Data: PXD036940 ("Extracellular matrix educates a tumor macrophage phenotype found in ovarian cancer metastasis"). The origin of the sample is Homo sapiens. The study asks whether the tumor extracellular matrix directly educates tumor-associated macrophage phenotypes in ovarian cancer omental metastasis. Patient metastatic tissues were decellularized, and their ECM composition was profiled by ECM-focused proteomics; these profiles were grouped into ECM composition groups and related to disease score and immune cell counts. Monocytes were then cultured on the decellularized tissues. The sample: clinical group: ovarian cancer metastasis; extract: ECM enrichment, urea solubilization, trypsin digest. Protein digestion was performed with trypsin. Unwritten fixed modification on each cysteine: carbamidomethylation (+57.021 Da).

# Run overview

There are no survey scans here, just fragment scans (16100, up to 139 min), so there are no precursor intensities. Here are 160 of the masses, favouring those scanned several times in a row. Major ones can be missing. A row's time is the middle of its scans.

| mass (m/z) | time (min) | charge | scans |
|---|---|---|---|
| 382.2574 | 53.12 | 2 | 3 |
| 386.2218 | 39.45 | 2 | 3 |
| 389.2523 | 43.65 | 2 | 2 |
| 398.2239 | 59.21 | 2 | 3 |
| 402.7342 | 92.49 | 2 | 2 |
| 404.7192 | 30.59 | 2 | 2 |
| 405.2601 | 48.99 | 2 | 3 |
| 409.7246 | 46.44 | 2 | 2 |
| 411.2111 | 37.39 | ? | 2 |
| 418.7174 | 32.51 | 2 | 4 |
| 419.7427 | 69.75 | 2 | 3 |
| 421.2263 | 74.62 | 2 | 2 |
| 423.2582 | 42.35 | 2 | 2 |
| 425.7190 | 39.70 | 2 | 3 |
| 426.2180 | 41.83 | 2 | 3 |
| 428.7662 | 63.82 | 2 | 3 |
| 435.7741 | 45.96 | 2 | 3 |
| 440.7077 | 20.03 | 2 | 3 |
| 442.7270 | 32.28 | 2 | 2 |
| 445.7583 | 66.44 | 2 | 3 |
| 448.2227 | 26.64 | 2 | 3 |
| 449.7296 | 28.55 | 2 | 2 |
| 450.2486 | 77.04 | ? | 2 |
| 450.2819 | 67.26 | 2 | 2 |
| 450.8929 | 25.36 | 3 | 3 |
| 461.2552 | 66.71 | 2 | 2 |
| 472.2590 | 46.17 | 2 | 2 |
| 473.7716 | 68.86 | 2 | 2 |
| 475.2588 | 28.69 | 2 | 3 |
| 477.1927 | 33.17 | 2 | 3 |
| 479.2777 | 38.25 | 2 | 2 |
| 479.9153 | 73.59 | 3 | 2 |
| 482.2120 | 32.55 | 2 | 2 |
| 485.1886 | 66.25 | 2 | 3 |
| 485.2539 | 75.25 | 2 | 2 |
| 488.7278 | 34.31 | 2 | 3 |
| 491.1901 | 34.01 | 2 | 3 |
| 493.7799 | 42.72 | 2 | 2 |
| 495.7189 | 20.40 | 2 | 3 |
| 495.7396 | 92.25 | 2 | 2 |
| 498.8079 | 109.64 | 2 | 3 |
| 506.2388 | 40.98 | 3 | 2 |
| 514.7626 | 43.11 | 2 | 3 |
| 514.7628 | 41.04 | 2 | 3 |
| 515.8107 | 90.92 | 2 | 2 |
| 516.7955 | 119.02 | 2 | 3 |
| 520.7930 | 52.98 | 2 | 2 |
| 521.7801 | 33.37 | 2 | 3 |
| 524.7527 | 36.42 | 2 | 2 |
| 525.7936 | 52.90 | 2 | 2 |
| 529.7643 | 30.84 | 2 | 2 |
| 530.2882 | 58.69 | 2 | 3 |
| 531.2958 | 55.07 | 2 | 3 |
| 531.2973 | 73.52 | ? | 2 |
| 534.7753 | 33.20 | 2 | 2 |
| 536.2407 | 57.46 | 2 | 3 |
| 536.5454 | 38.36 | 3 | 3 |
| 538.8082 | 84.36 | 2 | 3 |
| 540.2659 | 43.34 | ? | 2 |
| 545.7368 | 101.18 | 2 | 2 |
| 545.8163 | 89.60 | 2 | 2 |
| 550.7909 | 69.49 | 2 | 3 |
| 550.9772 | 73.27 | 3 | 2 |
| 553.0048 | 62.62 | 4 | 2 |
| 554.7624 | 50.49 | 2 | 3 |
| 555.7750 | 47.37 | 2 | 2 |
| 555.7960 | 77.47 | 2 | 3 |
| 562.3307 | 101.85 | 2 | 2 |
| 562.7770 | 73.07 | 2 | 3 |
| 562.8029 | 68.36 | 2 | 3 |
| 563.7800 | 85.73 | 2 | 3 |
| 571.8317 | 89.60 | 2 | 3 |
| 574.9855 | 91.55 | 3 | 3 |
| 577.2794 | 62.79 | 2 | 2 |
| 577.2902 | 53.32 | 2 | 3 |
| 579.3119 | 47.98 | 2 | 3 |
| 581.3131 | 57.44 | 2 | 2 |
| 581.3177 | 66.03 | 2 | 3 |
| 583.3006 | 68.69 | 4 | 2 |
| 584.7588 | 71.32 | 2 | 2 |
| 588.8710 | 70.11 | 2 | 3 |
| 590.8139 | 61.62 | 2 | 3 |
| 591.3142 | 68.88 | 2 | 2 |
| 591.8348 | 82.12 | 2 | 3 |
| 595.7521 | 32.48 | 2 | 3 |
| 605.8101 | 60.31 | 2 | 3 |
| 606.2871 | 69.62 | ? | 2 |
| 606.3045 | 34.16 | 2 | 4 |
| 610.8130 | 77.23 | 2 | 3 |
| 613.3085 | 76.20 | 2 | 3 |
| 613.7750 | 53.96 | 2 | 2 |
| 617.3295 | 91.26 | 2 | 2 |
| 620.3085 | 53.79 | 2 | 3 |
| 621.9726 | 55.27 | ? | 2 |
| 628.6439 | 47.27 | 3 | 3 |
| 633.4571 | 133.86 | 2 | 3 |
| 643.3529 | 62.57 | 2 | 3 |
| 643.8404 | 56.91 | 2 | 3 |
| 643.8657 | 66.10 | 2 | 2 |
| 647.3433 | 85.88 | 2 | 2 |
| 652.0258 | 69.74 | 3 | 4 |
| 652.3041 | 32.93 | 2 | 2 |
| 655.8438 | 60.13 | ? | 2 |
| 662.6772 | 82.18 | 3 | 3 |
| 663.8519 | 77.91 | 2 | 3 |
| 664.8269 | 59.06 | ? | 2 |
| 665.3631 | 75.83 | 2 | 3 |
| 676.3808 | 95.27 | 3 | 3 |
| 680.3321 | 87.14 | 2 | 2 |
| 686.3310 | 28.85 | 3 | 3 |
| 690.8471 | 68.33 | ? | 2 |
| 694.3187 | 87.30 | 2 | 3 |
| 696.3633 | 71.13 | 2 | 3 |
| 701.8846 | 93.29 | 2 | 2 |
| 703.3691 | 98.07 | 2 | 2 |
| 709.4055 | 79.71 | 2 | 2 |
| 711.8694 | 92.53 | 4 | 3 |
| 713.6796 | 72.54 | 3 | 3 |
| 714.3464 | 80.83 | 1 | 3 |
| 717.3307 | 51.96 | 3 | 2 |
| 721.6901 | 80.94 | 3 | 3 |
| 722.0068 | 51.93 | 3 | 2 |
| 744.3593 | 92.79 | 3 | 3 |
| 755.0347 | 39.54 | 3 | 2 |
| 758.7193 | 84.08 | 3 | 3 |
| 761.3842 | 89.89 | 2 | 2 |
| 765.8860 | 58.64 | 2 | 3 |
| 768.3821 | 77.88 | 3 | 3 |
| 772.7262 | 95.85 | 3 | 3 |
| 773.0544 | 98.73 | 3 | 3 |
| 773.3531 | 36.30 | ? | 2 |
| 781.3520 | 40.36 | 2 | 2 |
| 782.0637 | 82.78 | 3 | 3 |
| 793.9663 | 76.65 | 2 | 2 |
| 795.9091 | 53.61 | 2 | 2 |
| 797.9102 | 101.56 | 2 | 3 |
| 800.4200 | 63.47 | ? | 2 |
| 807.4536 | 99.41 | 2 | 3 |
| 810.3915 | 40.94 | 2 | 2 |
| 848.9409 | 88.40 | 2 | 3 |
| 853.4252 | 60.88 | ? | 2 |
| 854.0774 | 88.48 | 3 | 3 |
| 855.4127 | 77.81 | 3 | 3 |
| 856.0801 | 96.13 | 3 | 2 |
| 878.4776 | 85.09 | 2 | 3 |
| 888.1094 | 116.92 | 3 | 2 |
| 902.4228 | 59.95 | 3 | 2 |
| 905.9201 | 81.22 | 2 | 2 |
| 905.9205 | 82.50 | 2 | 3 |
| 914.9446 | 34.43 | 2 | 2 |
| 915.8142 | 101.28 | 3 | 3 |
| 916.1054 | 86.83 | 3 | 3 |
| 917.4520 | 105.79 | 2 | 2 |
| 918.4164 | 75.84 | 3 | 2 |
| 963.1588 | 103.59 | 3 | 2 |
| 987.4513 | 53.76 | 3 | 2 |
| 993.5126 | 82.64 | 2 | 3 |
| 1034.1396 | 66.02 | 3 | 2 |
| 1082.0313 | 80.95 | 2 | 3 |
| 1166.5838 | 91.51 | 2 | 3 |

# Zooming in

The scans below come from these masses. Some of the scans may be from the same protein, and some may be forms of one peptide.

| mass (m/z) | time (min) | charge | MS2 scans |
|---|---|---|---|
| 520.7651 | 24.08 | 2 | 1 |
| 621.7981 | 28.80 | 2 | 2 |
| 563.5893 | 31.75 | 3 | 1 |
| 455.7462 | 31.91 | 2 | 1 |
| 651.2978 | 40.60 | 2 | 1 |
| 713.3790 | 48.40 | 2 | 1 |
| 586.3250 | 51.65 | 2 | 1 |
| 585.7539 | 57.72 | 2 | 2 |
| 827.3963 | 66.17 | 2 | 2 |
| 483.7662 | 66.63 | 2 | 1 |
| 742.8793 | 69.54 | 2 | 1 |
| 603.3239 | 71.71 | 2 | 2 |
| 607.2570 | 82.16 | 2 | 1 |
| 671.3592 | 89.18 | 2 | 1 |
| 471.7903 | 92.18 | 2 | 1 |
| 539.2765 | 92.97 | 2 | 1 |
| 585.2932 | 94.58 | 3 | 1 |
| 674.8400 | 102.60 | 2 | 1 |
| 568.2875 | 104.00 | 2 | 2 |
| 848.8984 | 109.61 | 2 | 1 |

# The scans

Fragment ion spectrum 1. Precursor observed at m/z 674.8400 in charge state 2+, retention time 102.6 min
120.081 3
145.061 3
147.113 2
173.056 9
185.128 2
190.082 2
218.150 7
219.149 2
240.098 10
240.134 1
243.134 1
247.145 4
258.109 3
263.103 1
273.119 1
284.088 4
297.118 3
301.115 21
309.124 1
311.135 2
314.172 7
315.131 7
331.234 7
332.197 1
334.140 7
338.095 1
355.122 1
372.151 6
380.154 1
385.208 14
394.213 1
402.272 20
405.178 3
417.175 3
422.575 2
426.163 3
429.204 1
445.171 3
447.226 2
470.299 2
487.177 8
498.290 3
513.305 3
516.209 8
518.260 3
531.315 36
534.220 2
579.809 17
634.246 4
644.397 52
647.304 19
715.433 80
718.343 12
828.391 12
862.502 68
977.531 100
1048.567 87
Peak labels:
y1 147.113
y2 218.150
y3 331.234
y4 402.272
y5 531.315
y6 644.397
y7 715.433
y8 862.502
y9 977.531
y10 1048.567
b1 173.056
b2 301.115
b3 372.151
b4 487.177
b5 634.246
y5-H2O 513.305
y11-H2O^2 579.809
b2-NH3 284.088
b3-NH3 355.122
a1 145.061
a2 273.119
AL internal 185.128
LE internal 243.134
DF internal 263.103
ALE internal 314.172
QAD internal 315.131
FAL internal 332.197
ADF internal 334.140
ALEA internal 385.208
ADFA internal 405.178
DFAL internal 447.226
immonium F 120.081
Peptide call: (+43.01)-EQADFALEALAK 0.45; else (+43.01)-EQADFAIEALAK 0.45
Protein: Myosin-9 (MYH9, P35579) (or a close relative)

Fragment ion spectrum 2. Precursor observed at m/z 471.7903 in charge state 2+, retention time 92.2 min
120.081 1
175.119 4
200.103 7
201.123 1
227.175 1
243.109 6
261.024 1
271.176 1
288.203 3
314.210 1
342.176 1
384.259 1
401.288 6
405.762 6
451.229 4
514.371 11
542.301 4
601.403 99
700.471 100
Peak labels:
y1 175.119
y2 288.203
y3 401.288
y4 514.371
y5 601.403
y6 700.471
b2 243.109
b3 342.176
y2-NH3 271.176
y3-NH3 384.259
y7-H2O^2 405.762
SL internal 201.123
LL internal 227.175
SLL internal 314.210
Peptide call: (+43.01)-AQVSLLIR 0.90
Protein: Prohibitin-2 (PHB2, Q99623)

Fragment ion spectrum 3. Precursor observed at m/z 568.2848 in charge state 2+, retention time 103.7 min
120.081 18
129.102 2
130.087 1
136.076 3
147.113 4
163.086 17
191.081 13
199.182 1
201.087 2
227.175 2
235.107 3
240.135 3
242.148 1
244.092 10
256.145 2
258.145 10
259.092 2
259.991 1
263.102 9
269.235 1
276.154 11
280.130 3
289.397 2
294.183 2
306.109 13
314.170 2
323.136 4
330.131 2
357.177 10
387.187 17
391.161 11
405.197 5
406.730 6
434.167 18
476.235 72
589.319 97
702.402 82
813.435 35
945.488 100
Peak labels:
y1 147.113
y2 276.154
y3 405.197
y4 476.235
y5 589.319
y6 702.402
y8 945.488
b1 191.081
b2 306.109
b3 434.167
y1-H2O 129.102
y1-NH3 130.087
y2-H2O 258.145
y3-H2O 387.187
y7-NH3 813.435
y7-H2O^2 406.730
a1 163.086
LL-CO internal 199.182
AE internal 201.087
LL internal 227.175
QL internal 242.148
DQ internal 244.092
EE internal 259.092
LAE internal 314.170
AEE internal 330.131
DQL internal 357.177
immonium F 120.081
Peptide call: (+43.01)-FDQLLAEEK 0.85
Protein: Myosin-9 (MYH9, P35579) (or a close relative)

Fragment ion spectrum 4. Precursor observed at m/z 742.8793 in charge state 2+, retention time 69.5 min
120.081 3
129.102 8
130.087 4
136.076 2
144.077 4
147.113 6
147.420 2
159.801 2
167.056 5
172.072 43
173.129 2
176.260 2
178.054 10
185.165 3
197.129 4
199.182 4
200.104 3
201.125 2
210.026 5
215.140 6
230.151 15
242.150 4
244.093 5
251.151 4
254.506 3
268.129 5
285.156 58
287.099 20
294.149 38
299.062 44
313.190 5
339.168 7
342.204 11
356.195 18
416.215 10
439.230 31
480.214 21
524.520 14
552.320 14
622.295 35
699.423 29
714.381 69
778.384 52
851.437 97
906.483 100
Peak labels:
y1 147.113
y2 294.149
y4 480.214
y7 778.384
b1 172.072
b2 285.156
b3 356.195
b8 906.483
y1-H2O 129.102
y1-NH3 130.087
y2-CH4SO 230.151
y4-CH4SO 416.215
y7-CH4SO 714.381
y8-CH4SO 851.437
b2-NH3 268.129
b3-NH3 339.168
b4-H2O 439.230
b5-H2O 552.320
a1 144.077
TL-H2O internal 197.129
AQ internal 200.104
TL internal 215.140
LH internal 251.151
Peptide call: (+43.01)-QIATLHAQVADM(+15.99)K 0.90
Protein: Myosin-9 (MYH9, P35579)

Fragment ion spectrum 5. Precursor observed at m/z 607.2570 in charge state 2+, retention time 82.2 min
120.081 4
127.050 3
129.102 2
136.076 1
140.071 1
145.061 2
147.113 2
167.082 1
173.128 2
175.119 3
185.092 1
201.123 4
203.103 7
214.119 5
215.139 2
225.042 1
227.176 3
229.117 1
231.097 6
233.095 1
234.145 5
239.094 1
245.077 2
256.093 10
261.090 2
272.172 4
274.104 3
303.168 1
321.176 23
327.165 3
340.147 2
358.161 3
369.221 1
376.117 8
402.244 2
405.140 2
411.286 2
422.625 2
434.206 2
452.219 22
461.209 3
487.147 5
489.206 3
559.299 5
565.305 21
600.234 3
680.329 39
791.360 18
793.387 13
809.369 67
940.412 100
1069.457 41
Peak labels:
y1 147.113
y2 234.145
y3 321.176
y4 452.219
y5 565.305
y6 680.329
y7 809.369
y8 940.412
y9 1069.457
b1 145.061
b2 274.104
b3 405.140
y1-H2O 129.102
y3-H2O 303.168
y4-H2O 434.206
y7-H2O 791.360
b2-H2O 256.093
DL-CO internal 201.123
DL internal 229.117
EM-CO internal 233.095
ED internal 245.077
EM internal 261.090
EDL-H2O internal 340.147
EDL internal 358.161
MED internal 376.117
Peptide call: (+43.01)-TEMEDLMSSK 0.85
Protein: Myosin-9 (MYH9, P35579)

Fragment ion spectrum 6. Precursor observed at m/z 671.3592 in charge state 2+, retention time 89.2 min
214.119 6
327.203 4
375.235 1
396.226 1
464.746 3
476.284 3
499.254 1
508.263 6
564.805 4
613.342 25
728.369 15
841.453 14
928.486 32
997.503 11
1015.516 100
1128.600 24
Peak labels:
y3 375.235
y4 476.284
y5 613.342
y6 728.369
y7 841.453
y8 928.486
y8^2 464.746
y9 1015.516
y9^2 508.263
y10 1128.600
y10^2 564.805
b2 214.119
b3 327.203
y9-H2O 997.503
y9-H2O^2 499.254
b4-H2O 396.226
Peptide call: (+43.01)-GLLSSLDHTSIR 0.85
Protein: Cytochrome c1, heme protein, mitochondrial (CYC1, P08574)

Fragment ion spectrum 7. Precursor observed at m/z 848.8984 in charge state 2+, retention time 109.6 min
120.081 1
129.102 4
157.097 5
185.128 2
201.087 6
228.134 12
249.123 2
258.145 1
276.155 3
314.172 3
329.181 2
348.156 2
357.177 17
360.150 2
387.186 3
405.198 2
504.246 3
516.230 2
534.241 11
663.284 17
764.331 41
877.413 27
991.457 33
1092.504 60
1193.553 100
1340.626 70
Peak labels:
y2 276.155
y3 405.198
y4 534.241
y5 663.284
y6 764.331
y7 877.413
y8 991.457
y9 1092.504
y10 1193.553
y11 1340.626
b1 157.097
b2 228.134
b3 357.177
b4 504.246
y2-H2O 258.145
y3-H2O 387.186
y4-H2O 516.230
a1 129.102
a3 329.181
AE internal 201.087
FT internal 249.123
AEF internal 348.156
immonium F 120.081
Peptide call: (+43.01)-IAEFTTNLTEEEEK 0.85
Protein: Myosin-9 (MYH9, P35579)

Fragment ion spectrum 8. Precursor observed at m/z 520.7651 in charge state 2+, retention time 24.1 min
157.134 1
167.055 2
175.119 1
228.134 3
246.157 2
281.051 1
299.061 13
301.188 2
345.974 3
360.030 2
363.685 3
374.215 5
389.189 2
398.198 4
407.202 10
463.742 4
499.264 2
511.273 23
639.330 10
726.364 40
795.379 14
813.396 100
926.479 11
Peak labels:
y1 175.119
y2 246.157
y3 374.215
y4 511.273
y5 639.330
y6 726.364
y6^2 363.685
y7 813.396
y7^2 407.202
y8 926.479
y8^2 463.742
b2 228.134
b7 795.379
b7-H2O^2 389.189
Peptide call: (+43.01)-ALSSQHQAR 0.85
Protein: Endoplasmic reticulum chaperone BiP (HSPA5, P11021)

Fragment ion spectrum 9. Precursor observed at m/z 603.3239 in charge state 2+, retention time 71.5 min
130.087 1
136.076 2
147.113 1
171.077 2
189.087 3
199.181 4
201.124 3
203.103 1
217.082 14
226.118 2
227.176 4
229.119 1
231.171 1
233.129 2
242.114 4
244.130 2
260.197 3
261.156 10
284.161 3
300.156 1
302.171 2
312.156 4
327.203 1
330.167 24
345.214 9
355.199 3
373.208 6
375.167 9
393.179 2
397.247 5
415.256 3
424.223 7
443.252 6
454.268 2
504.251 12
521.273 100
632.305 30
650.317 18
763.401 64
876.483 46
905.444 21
Peak labels:
y1 147.113
y2 261.156
y3 424.223
y4 521.273
y5 650.317
y6 763.401
y7 876.483
b2 217.082
b3 330.167
b4 443.252
y1-NH3 130.087
y2-NH3 244.130
y4-NH3 504.251
y5-H2O 632.305
b3-H2O 312.156
a2 189.087
a3 302.171
a4 415.256
LL-CO internal 199.181
DL-CO internal 201.124
LL internal 227.176
DL internal 229.119
PYN internal 375.167
immonium Y 136.076
Peptide call: TDLLLEPYNK 0.99
Protein: Myosin-9 (MYH9, P35579)

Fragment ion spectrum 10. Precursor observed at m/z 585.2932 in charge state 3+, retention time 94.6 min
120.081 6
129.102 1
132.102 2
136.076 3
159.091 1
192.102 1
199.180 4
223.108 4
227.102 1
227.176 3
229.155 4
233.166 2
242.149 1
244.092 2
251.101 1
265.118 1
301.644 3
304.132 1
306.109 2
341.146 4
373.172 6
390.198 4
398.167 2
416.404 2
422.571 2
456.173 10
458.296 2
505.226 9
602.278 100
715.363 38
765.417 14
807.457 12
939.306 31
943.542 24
Peak labels:
y3 390.198
y4 505.226
y5 602.278
y5^2 301.644
y6 715.363
b2 265.118
y1-H2O 129.102
y3-NH3 373.172
b3-H2O 304.132
IL-CO internal 199.180
IL internal 227.176
DQ internal 244.092
PDQ internal 341.146
PDQD internal 456.173
immonium F 120.081
immonium Y 136.076
Peptide call: YTGN(+0.98)ASALFILPDQDK 0.90
Protein: Alpha-1-antichymotrypsin (SERPINA3, P01011)

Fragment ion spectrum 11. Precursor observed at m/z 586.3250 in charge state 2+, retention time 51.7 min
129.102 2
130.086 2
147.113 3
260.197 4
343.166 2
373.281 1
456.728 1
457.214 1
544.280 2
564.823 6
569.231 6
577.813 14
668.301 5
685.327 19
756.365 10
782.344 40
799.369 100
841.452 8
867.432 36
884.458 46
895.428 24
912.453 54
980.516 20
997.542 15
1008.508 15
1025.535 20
Peak labels:
y1 147.113
y2 260.197
y3 373.281
b3 457.214
b5 685.327
b5^2 343.166
b6 799.369
b7 912.453
b7^2 456.728
b8 1025.535
y1-H2O 129.102
y1-NH3 130.086
b4-NH3 569.231
b5-NH3 668.301
b6-NH3 782.344
b7-NH3 895.428
b8-NH3 1008.508
a7 884.458
a8 997.542
precursor-NH3^2 577.813
Peptide call: (+43.01)-REQEVNILK 0.60
Protein: Myosin-9 (MYH9, P35579), if the peptide is right

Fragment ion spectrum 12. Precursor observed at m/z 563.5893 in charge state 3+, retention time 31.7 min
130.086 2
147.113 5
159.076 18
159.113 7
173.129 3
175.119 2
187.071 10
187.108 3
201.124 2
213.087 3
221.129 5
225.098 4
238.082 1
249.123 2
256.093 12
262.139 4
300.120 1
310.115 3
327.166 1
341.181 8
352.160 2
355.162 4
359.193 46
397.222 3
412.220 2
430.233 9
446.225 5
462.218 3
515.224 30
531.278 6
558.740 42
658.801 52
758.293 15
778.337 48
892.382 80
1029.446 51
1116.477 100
Peak labels:
y1 147.113
y2 262.139
y3 359.193
y4 430.233
y5 531.278
y7 778.337
y8 892.382
y9 1029.446
y9^2 515.224
y10 1116.477
y10^2 558.740
y12^2 658.801
b2 187.071
y1-NH3 130.086
y3-H2O 341.181
y4-H2O 412.220
b3-H2O 256.093
b4-H2O 355.162
a2 159.076
SV-CO internal 159.113
SI-CO internal 173.129
SV internal 187.108
SI internal 201.124
PD internal 213.087
SH internal 225.098
Peptide call: N(+0.98)ASVSISHNSCTAPDK 0.90
Protein: Receptor-type tyrosine-protein phosphatase C (PTPRC, P08575)

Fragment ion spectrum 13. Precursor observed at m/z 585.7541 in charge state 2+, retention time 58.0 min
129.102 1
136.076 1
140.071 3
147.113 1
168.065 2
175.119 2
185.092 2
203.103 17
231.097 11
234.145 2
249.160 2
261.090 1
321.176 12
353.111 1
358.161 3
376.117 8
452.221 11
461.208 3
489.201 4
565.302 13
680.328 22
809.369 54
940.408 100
Against scan 5, the neutral mass is about 43.01 Da lighter. Shared peaks include scan 5's y1, y2, y3, y4, y5, y6, y7 and y8. Shifted by that mass: that scan's b2 to 231.097.
Peak labels:
y1 147.113
y2 234.145
y3 321.176
y4 452.221
y5 565.302
y6 680.328
y7 809.369
y8 940.408
b2 231.097
y1-H2O 129.102
a2 203.103
EM internal 261.090
EDL internal 358.161
MED internal 376.117
MEDL internal 489.201
Peptide call: TEMEDLMSSK 0.99
Protein: Myosin-9 (MYH9, P35579)

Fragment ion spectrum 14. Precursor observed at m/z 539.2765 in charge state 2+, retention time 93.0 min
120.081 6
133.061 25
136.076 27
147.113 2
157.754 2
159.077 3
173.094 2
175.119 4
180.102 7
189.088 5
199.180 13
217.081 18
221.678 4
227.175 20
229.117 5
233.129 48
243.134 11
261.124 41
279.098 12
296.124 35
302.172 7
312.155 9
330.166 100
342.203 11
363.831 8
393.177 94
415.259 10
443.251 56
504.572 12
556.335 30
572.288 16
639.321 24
Against scan 9, this peptide measures about 128.09 Da lighter. The peaks in common include scan 9's b2, b3 and b4. Shifted by that mass: scan 9's y2 to 133.061 (y1 here), y3 to 296.124 (y2 here), y4 to 393.177 (y3 here).
Peak labels:
y1 133.061
y2 296.124
y3 393.177
b2 217.081
b3 330.166
b4 443.251
b5 556.335
y2-NH3 279.098
b3-H2O 312.155
a2 189.088
a3 302.172
LL-CO internal 199.180
LL internal 227.175
DL internal 229.117
PY-CO internal 233.129
LE internal 243.134
PY internal 261.124
DLL internal 342.203
immonium Y 136.076
Peptide call: TDLLLEPYN 0.99
Protein: Myosin-9 (MYH9, P35579)

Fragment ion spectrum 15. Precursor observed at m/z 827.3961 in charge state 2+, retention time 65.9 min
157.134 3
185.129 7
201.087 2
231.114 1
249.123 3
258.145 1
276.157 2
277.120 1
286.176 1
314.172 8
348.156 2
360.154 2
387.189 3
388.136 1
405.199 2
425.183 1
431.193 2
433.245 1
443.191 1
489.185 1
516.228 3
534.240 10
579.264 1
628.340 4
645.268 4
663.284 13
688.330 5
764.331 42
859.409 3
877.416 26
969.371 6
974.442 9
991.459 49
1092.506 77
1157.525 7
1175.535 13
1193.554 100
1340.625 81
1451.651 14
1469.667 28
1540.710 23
Against scan 7, this peptide measures about 43.00 Da lighter. Shared peaks include scan 7's y4, y5, y6, y7, y8, y9, y10 and y11. Moved by the same mass: scan 7's b2 to 185.129, b3 to 314.172.
Peak labels:
y2 276.157
y3 405.199
y4 534.240
y5 663.284
y6 764.331
y7 877.416
y8 991.459
y9 1092.506
y10 1193.554
y11 1340.625
y12 1469.667
y13 1540.710
b2 185.129
b3 314.172
y2-H2O 258.145
y3-H2O 387.189
y4-H2O 516.228
y5-H2O 645.268
y7-H2O 859.409
y10-H2O 1175.535
y12-H2O 1451.651
a2 157.134
a3 286.176
AE internal 201.087
FT-H2O internal 231.114
FT internal 249.123
EF internal 277.120
AEF internal 348.156
EEE internal 388.136
TEEE internal 489.185
Peptide call: IAEFTTNLTEEEEK 0.99
Protein: Myosin-9 (MYH9, P35579)

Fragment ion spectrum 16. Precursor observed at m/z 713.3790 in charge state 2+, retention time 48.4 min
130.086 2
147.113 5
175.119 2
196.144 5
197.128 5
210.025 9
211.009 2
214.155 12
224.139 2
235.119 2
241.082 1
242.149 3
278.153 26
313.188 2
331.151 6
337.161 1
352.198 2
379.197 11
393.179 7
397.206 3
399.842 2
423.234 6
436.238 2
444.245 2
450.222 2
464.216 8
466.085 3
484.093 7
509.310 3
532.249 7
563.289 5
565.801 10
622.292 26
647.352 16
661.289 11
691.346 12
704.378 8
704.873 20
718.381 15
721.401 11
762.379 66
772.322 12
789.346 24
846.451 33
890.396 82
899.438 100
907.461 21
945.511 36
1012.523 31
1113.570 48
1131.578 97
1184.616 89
Peak labels:
y1 147.113
y2 278.153
y3 393.179
y4 464.216
y5 563.289
y6 691.346
y7 762.379
y8 899.438
y8^2 450.222
y9 1012.523
y10 1113.570
y11 1184.616
b2 242.149
b3 313.188
y1-NH3 130.086
b2-H2O 224.139
b4-NH3 397.206
b5-H2O 509.310
b6-NH3 647.352
b7-NH3 718.381
b8-NH3 846.451
b8-H2O^2 423.234
b9-NH3 945.511
b11-NH3 1131.578
b11-H2O^2 565.801
a2 214.155
precursor-H2O^2 704.378
HAQ internal 337.161
TLH internal 352.198
Peptide call: QIATLHAQVADMK 0.99
Protein: Myosin-9 (MYH9, P35579)

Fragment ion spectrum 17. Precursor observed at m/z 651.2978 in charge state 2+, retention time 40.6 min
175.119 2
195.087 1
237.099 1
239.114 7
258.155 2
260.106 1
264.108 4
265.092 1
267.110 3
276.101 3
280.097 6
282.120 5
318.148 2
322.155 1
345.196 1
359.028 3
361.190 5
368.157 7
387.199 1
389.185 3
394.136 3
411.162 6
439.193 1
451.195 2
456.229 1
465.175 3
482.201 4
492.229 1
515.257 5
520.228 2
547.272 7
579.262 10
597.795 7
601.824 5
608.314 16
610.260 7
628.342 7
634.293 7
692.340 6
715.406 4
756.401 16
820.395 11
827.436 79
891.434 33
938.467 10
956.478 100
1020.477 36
Peak labels:
y1 175.119
y2 322.155
y3 451.195
y4 579.262
y5 692.340
y6 820.395
y7 891.434
y8 1020.477
b2 282.120
b3 411.162
b4 482.201
b5 610.260
y2-CH4SO 258.155
y3-CH4SO 387.199
y4-CH4SO 515.257
y5-CH4SO 628.342
y6-CH4SO 756.401
y7-CH4SO 827.436
y8-CH4SO 956.478
b2-H2O 264.108
Peptide call: (+43.01)-THEAQIQEM(+15.99)R 0.90
Protein: Myosin-9 (MYH9, P35579)

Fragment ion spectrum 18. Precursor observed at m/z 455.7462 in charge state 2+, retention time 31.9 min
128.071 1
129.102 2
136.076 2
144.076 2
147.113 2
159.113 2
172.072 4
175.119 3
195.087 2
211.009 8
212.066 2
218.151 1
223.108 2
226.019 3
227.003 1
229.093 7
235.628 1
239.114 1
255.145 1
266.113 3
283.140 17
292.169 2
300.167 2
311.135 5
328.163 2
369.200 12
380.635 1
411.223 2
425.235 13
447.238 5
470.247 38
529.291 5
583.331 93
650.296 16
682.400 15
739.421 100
Peak labels:
y1 175.119
y3 369.200
y4 470.247
y4^2 235.628
y5 583.331
y5^2 292.169
y6 682.400
y7 739.421
b1 172.072
b2 229.093
b3 328.163
b2-NH3 212.066
b3-NH3 311.135
a1 144.076
a3 300.167
precursor-NH3^2 447.238
HG internal 195.087
TH internal 239.114
Peptide call: (+43.01)-QGVLTHGR 0.75
Protein: Small ribosomal subunit protein eS6 (RPS6, P62753), if the peptide is right

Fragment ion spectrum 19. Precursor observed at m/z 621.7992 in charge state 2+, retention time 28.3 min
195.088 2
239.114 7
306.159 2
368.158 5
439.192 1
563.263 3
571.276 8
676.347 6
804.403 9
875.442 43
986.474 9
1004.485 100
Peak labels:
y2 306.159
y4 563.263
y5 676.347
y6 804.403
y7 875.442
y8 1004.485
y9^2 571.276
b2 239.114
b3 368.158
b4 439.192
y8-H2O 986.474
Peptide call: THEAQIQEMR 0.99
Protein: Myosin-9 (MYH9, P35579)

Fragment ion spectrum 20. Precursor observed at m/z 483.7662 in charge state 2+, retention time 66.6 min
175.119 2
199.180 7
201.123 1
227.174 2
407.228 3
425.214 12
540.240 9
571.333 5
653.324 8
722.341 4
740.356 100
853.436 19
Peak labels:
y1 175.119
y3 425.214
y4 540.240
y5 653.324
y6 740.356
y7 853.436
b2 227.174
y6-H2O 722.341
a2 199.180
LS internal 201.123
Peptide call: LLSLDSYR 0.99
Protein: Procollagen-lysine,2-oxoglutarate 5-dioxygenase 1 (PLOD1, Q02809)

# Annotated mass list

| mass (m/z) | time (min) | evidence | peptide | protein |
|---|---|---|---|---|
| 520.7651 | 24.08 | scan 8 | (+43.01)-ALSSQHQAR | HSPA5 |
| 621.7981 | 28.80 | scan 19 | THEAQIQEMR | MYH9 |
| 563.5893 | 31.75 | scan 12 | N(+0.98)ASVSISHNSCTAPDK | PTPRC |
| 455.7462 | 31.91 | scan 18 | (+43.01)-QGVLTHGR (uncertain) | RPS6, if the peptide is right |
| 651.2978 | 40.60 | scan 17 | (+43.01)-THEAQIQEM(+15.99)R | MYH9 |
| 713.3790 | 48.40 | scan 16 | QIATLHAQVADMK | MYH9 |
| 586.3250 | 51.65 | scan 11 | (+43.01)-REQEVNILK (uncertain) | MYH9, if the peptide is right |
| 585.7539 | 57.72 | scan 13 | TEMEDLMSSK | MYH9 |
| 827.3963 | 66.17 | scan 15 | IAEFTTNLTEEEEK | MYH9 |
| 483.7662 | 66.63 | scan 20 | LLSLDSYR | PLOD1 |
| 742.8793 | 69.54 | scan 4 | (+43.01)-QIATLHAQVADM(+15.99)K | MYH9 |
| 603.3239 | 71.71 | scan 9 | TDLLLEPYNK | MYH9 |
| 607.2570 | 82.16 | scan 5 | (+43.01)-TEMEDLMSSK | MYH9 |
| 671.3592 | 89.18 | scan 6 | (+43.01)-GLLSSLDHTSIR | CYC1 |
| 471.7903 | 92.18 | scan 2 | (+43.01)-AQVSLLIR | PHB2 |
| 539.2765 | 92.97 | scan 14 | TDLLLEPYN | MYH9 |
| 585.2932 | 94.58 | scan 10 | YTGN(+0.98)ASALFILPDQDK | SERPINA3 |
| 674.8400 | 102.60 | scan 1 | (+43.01)-EQADFALEALAK (I or L uncertain) | MYH9 (or a close relative) |
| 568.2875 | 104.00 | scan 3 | (+43.01)-FDQLLAEEK | MYH9 (or a close relative) |
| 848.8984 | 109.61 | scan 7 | (+43.01)-IAEFTTNLTEEEEK | MYH9 |

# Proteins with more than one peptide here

- Scans 1, 3, 4, 5, 7, 9, 13, 14, 15, 16, 17 and 19: 8 peptides of Myosin-9 (MYH9, P35579). These scans cover residues 290-299, 408-419, 1001-1014, 1182-1191, 1358-1370, 1446-1454 and 1504-1513 of its 1960 residues. 2 of the peptides could also come from a close relative. Scan 11 may belong here too.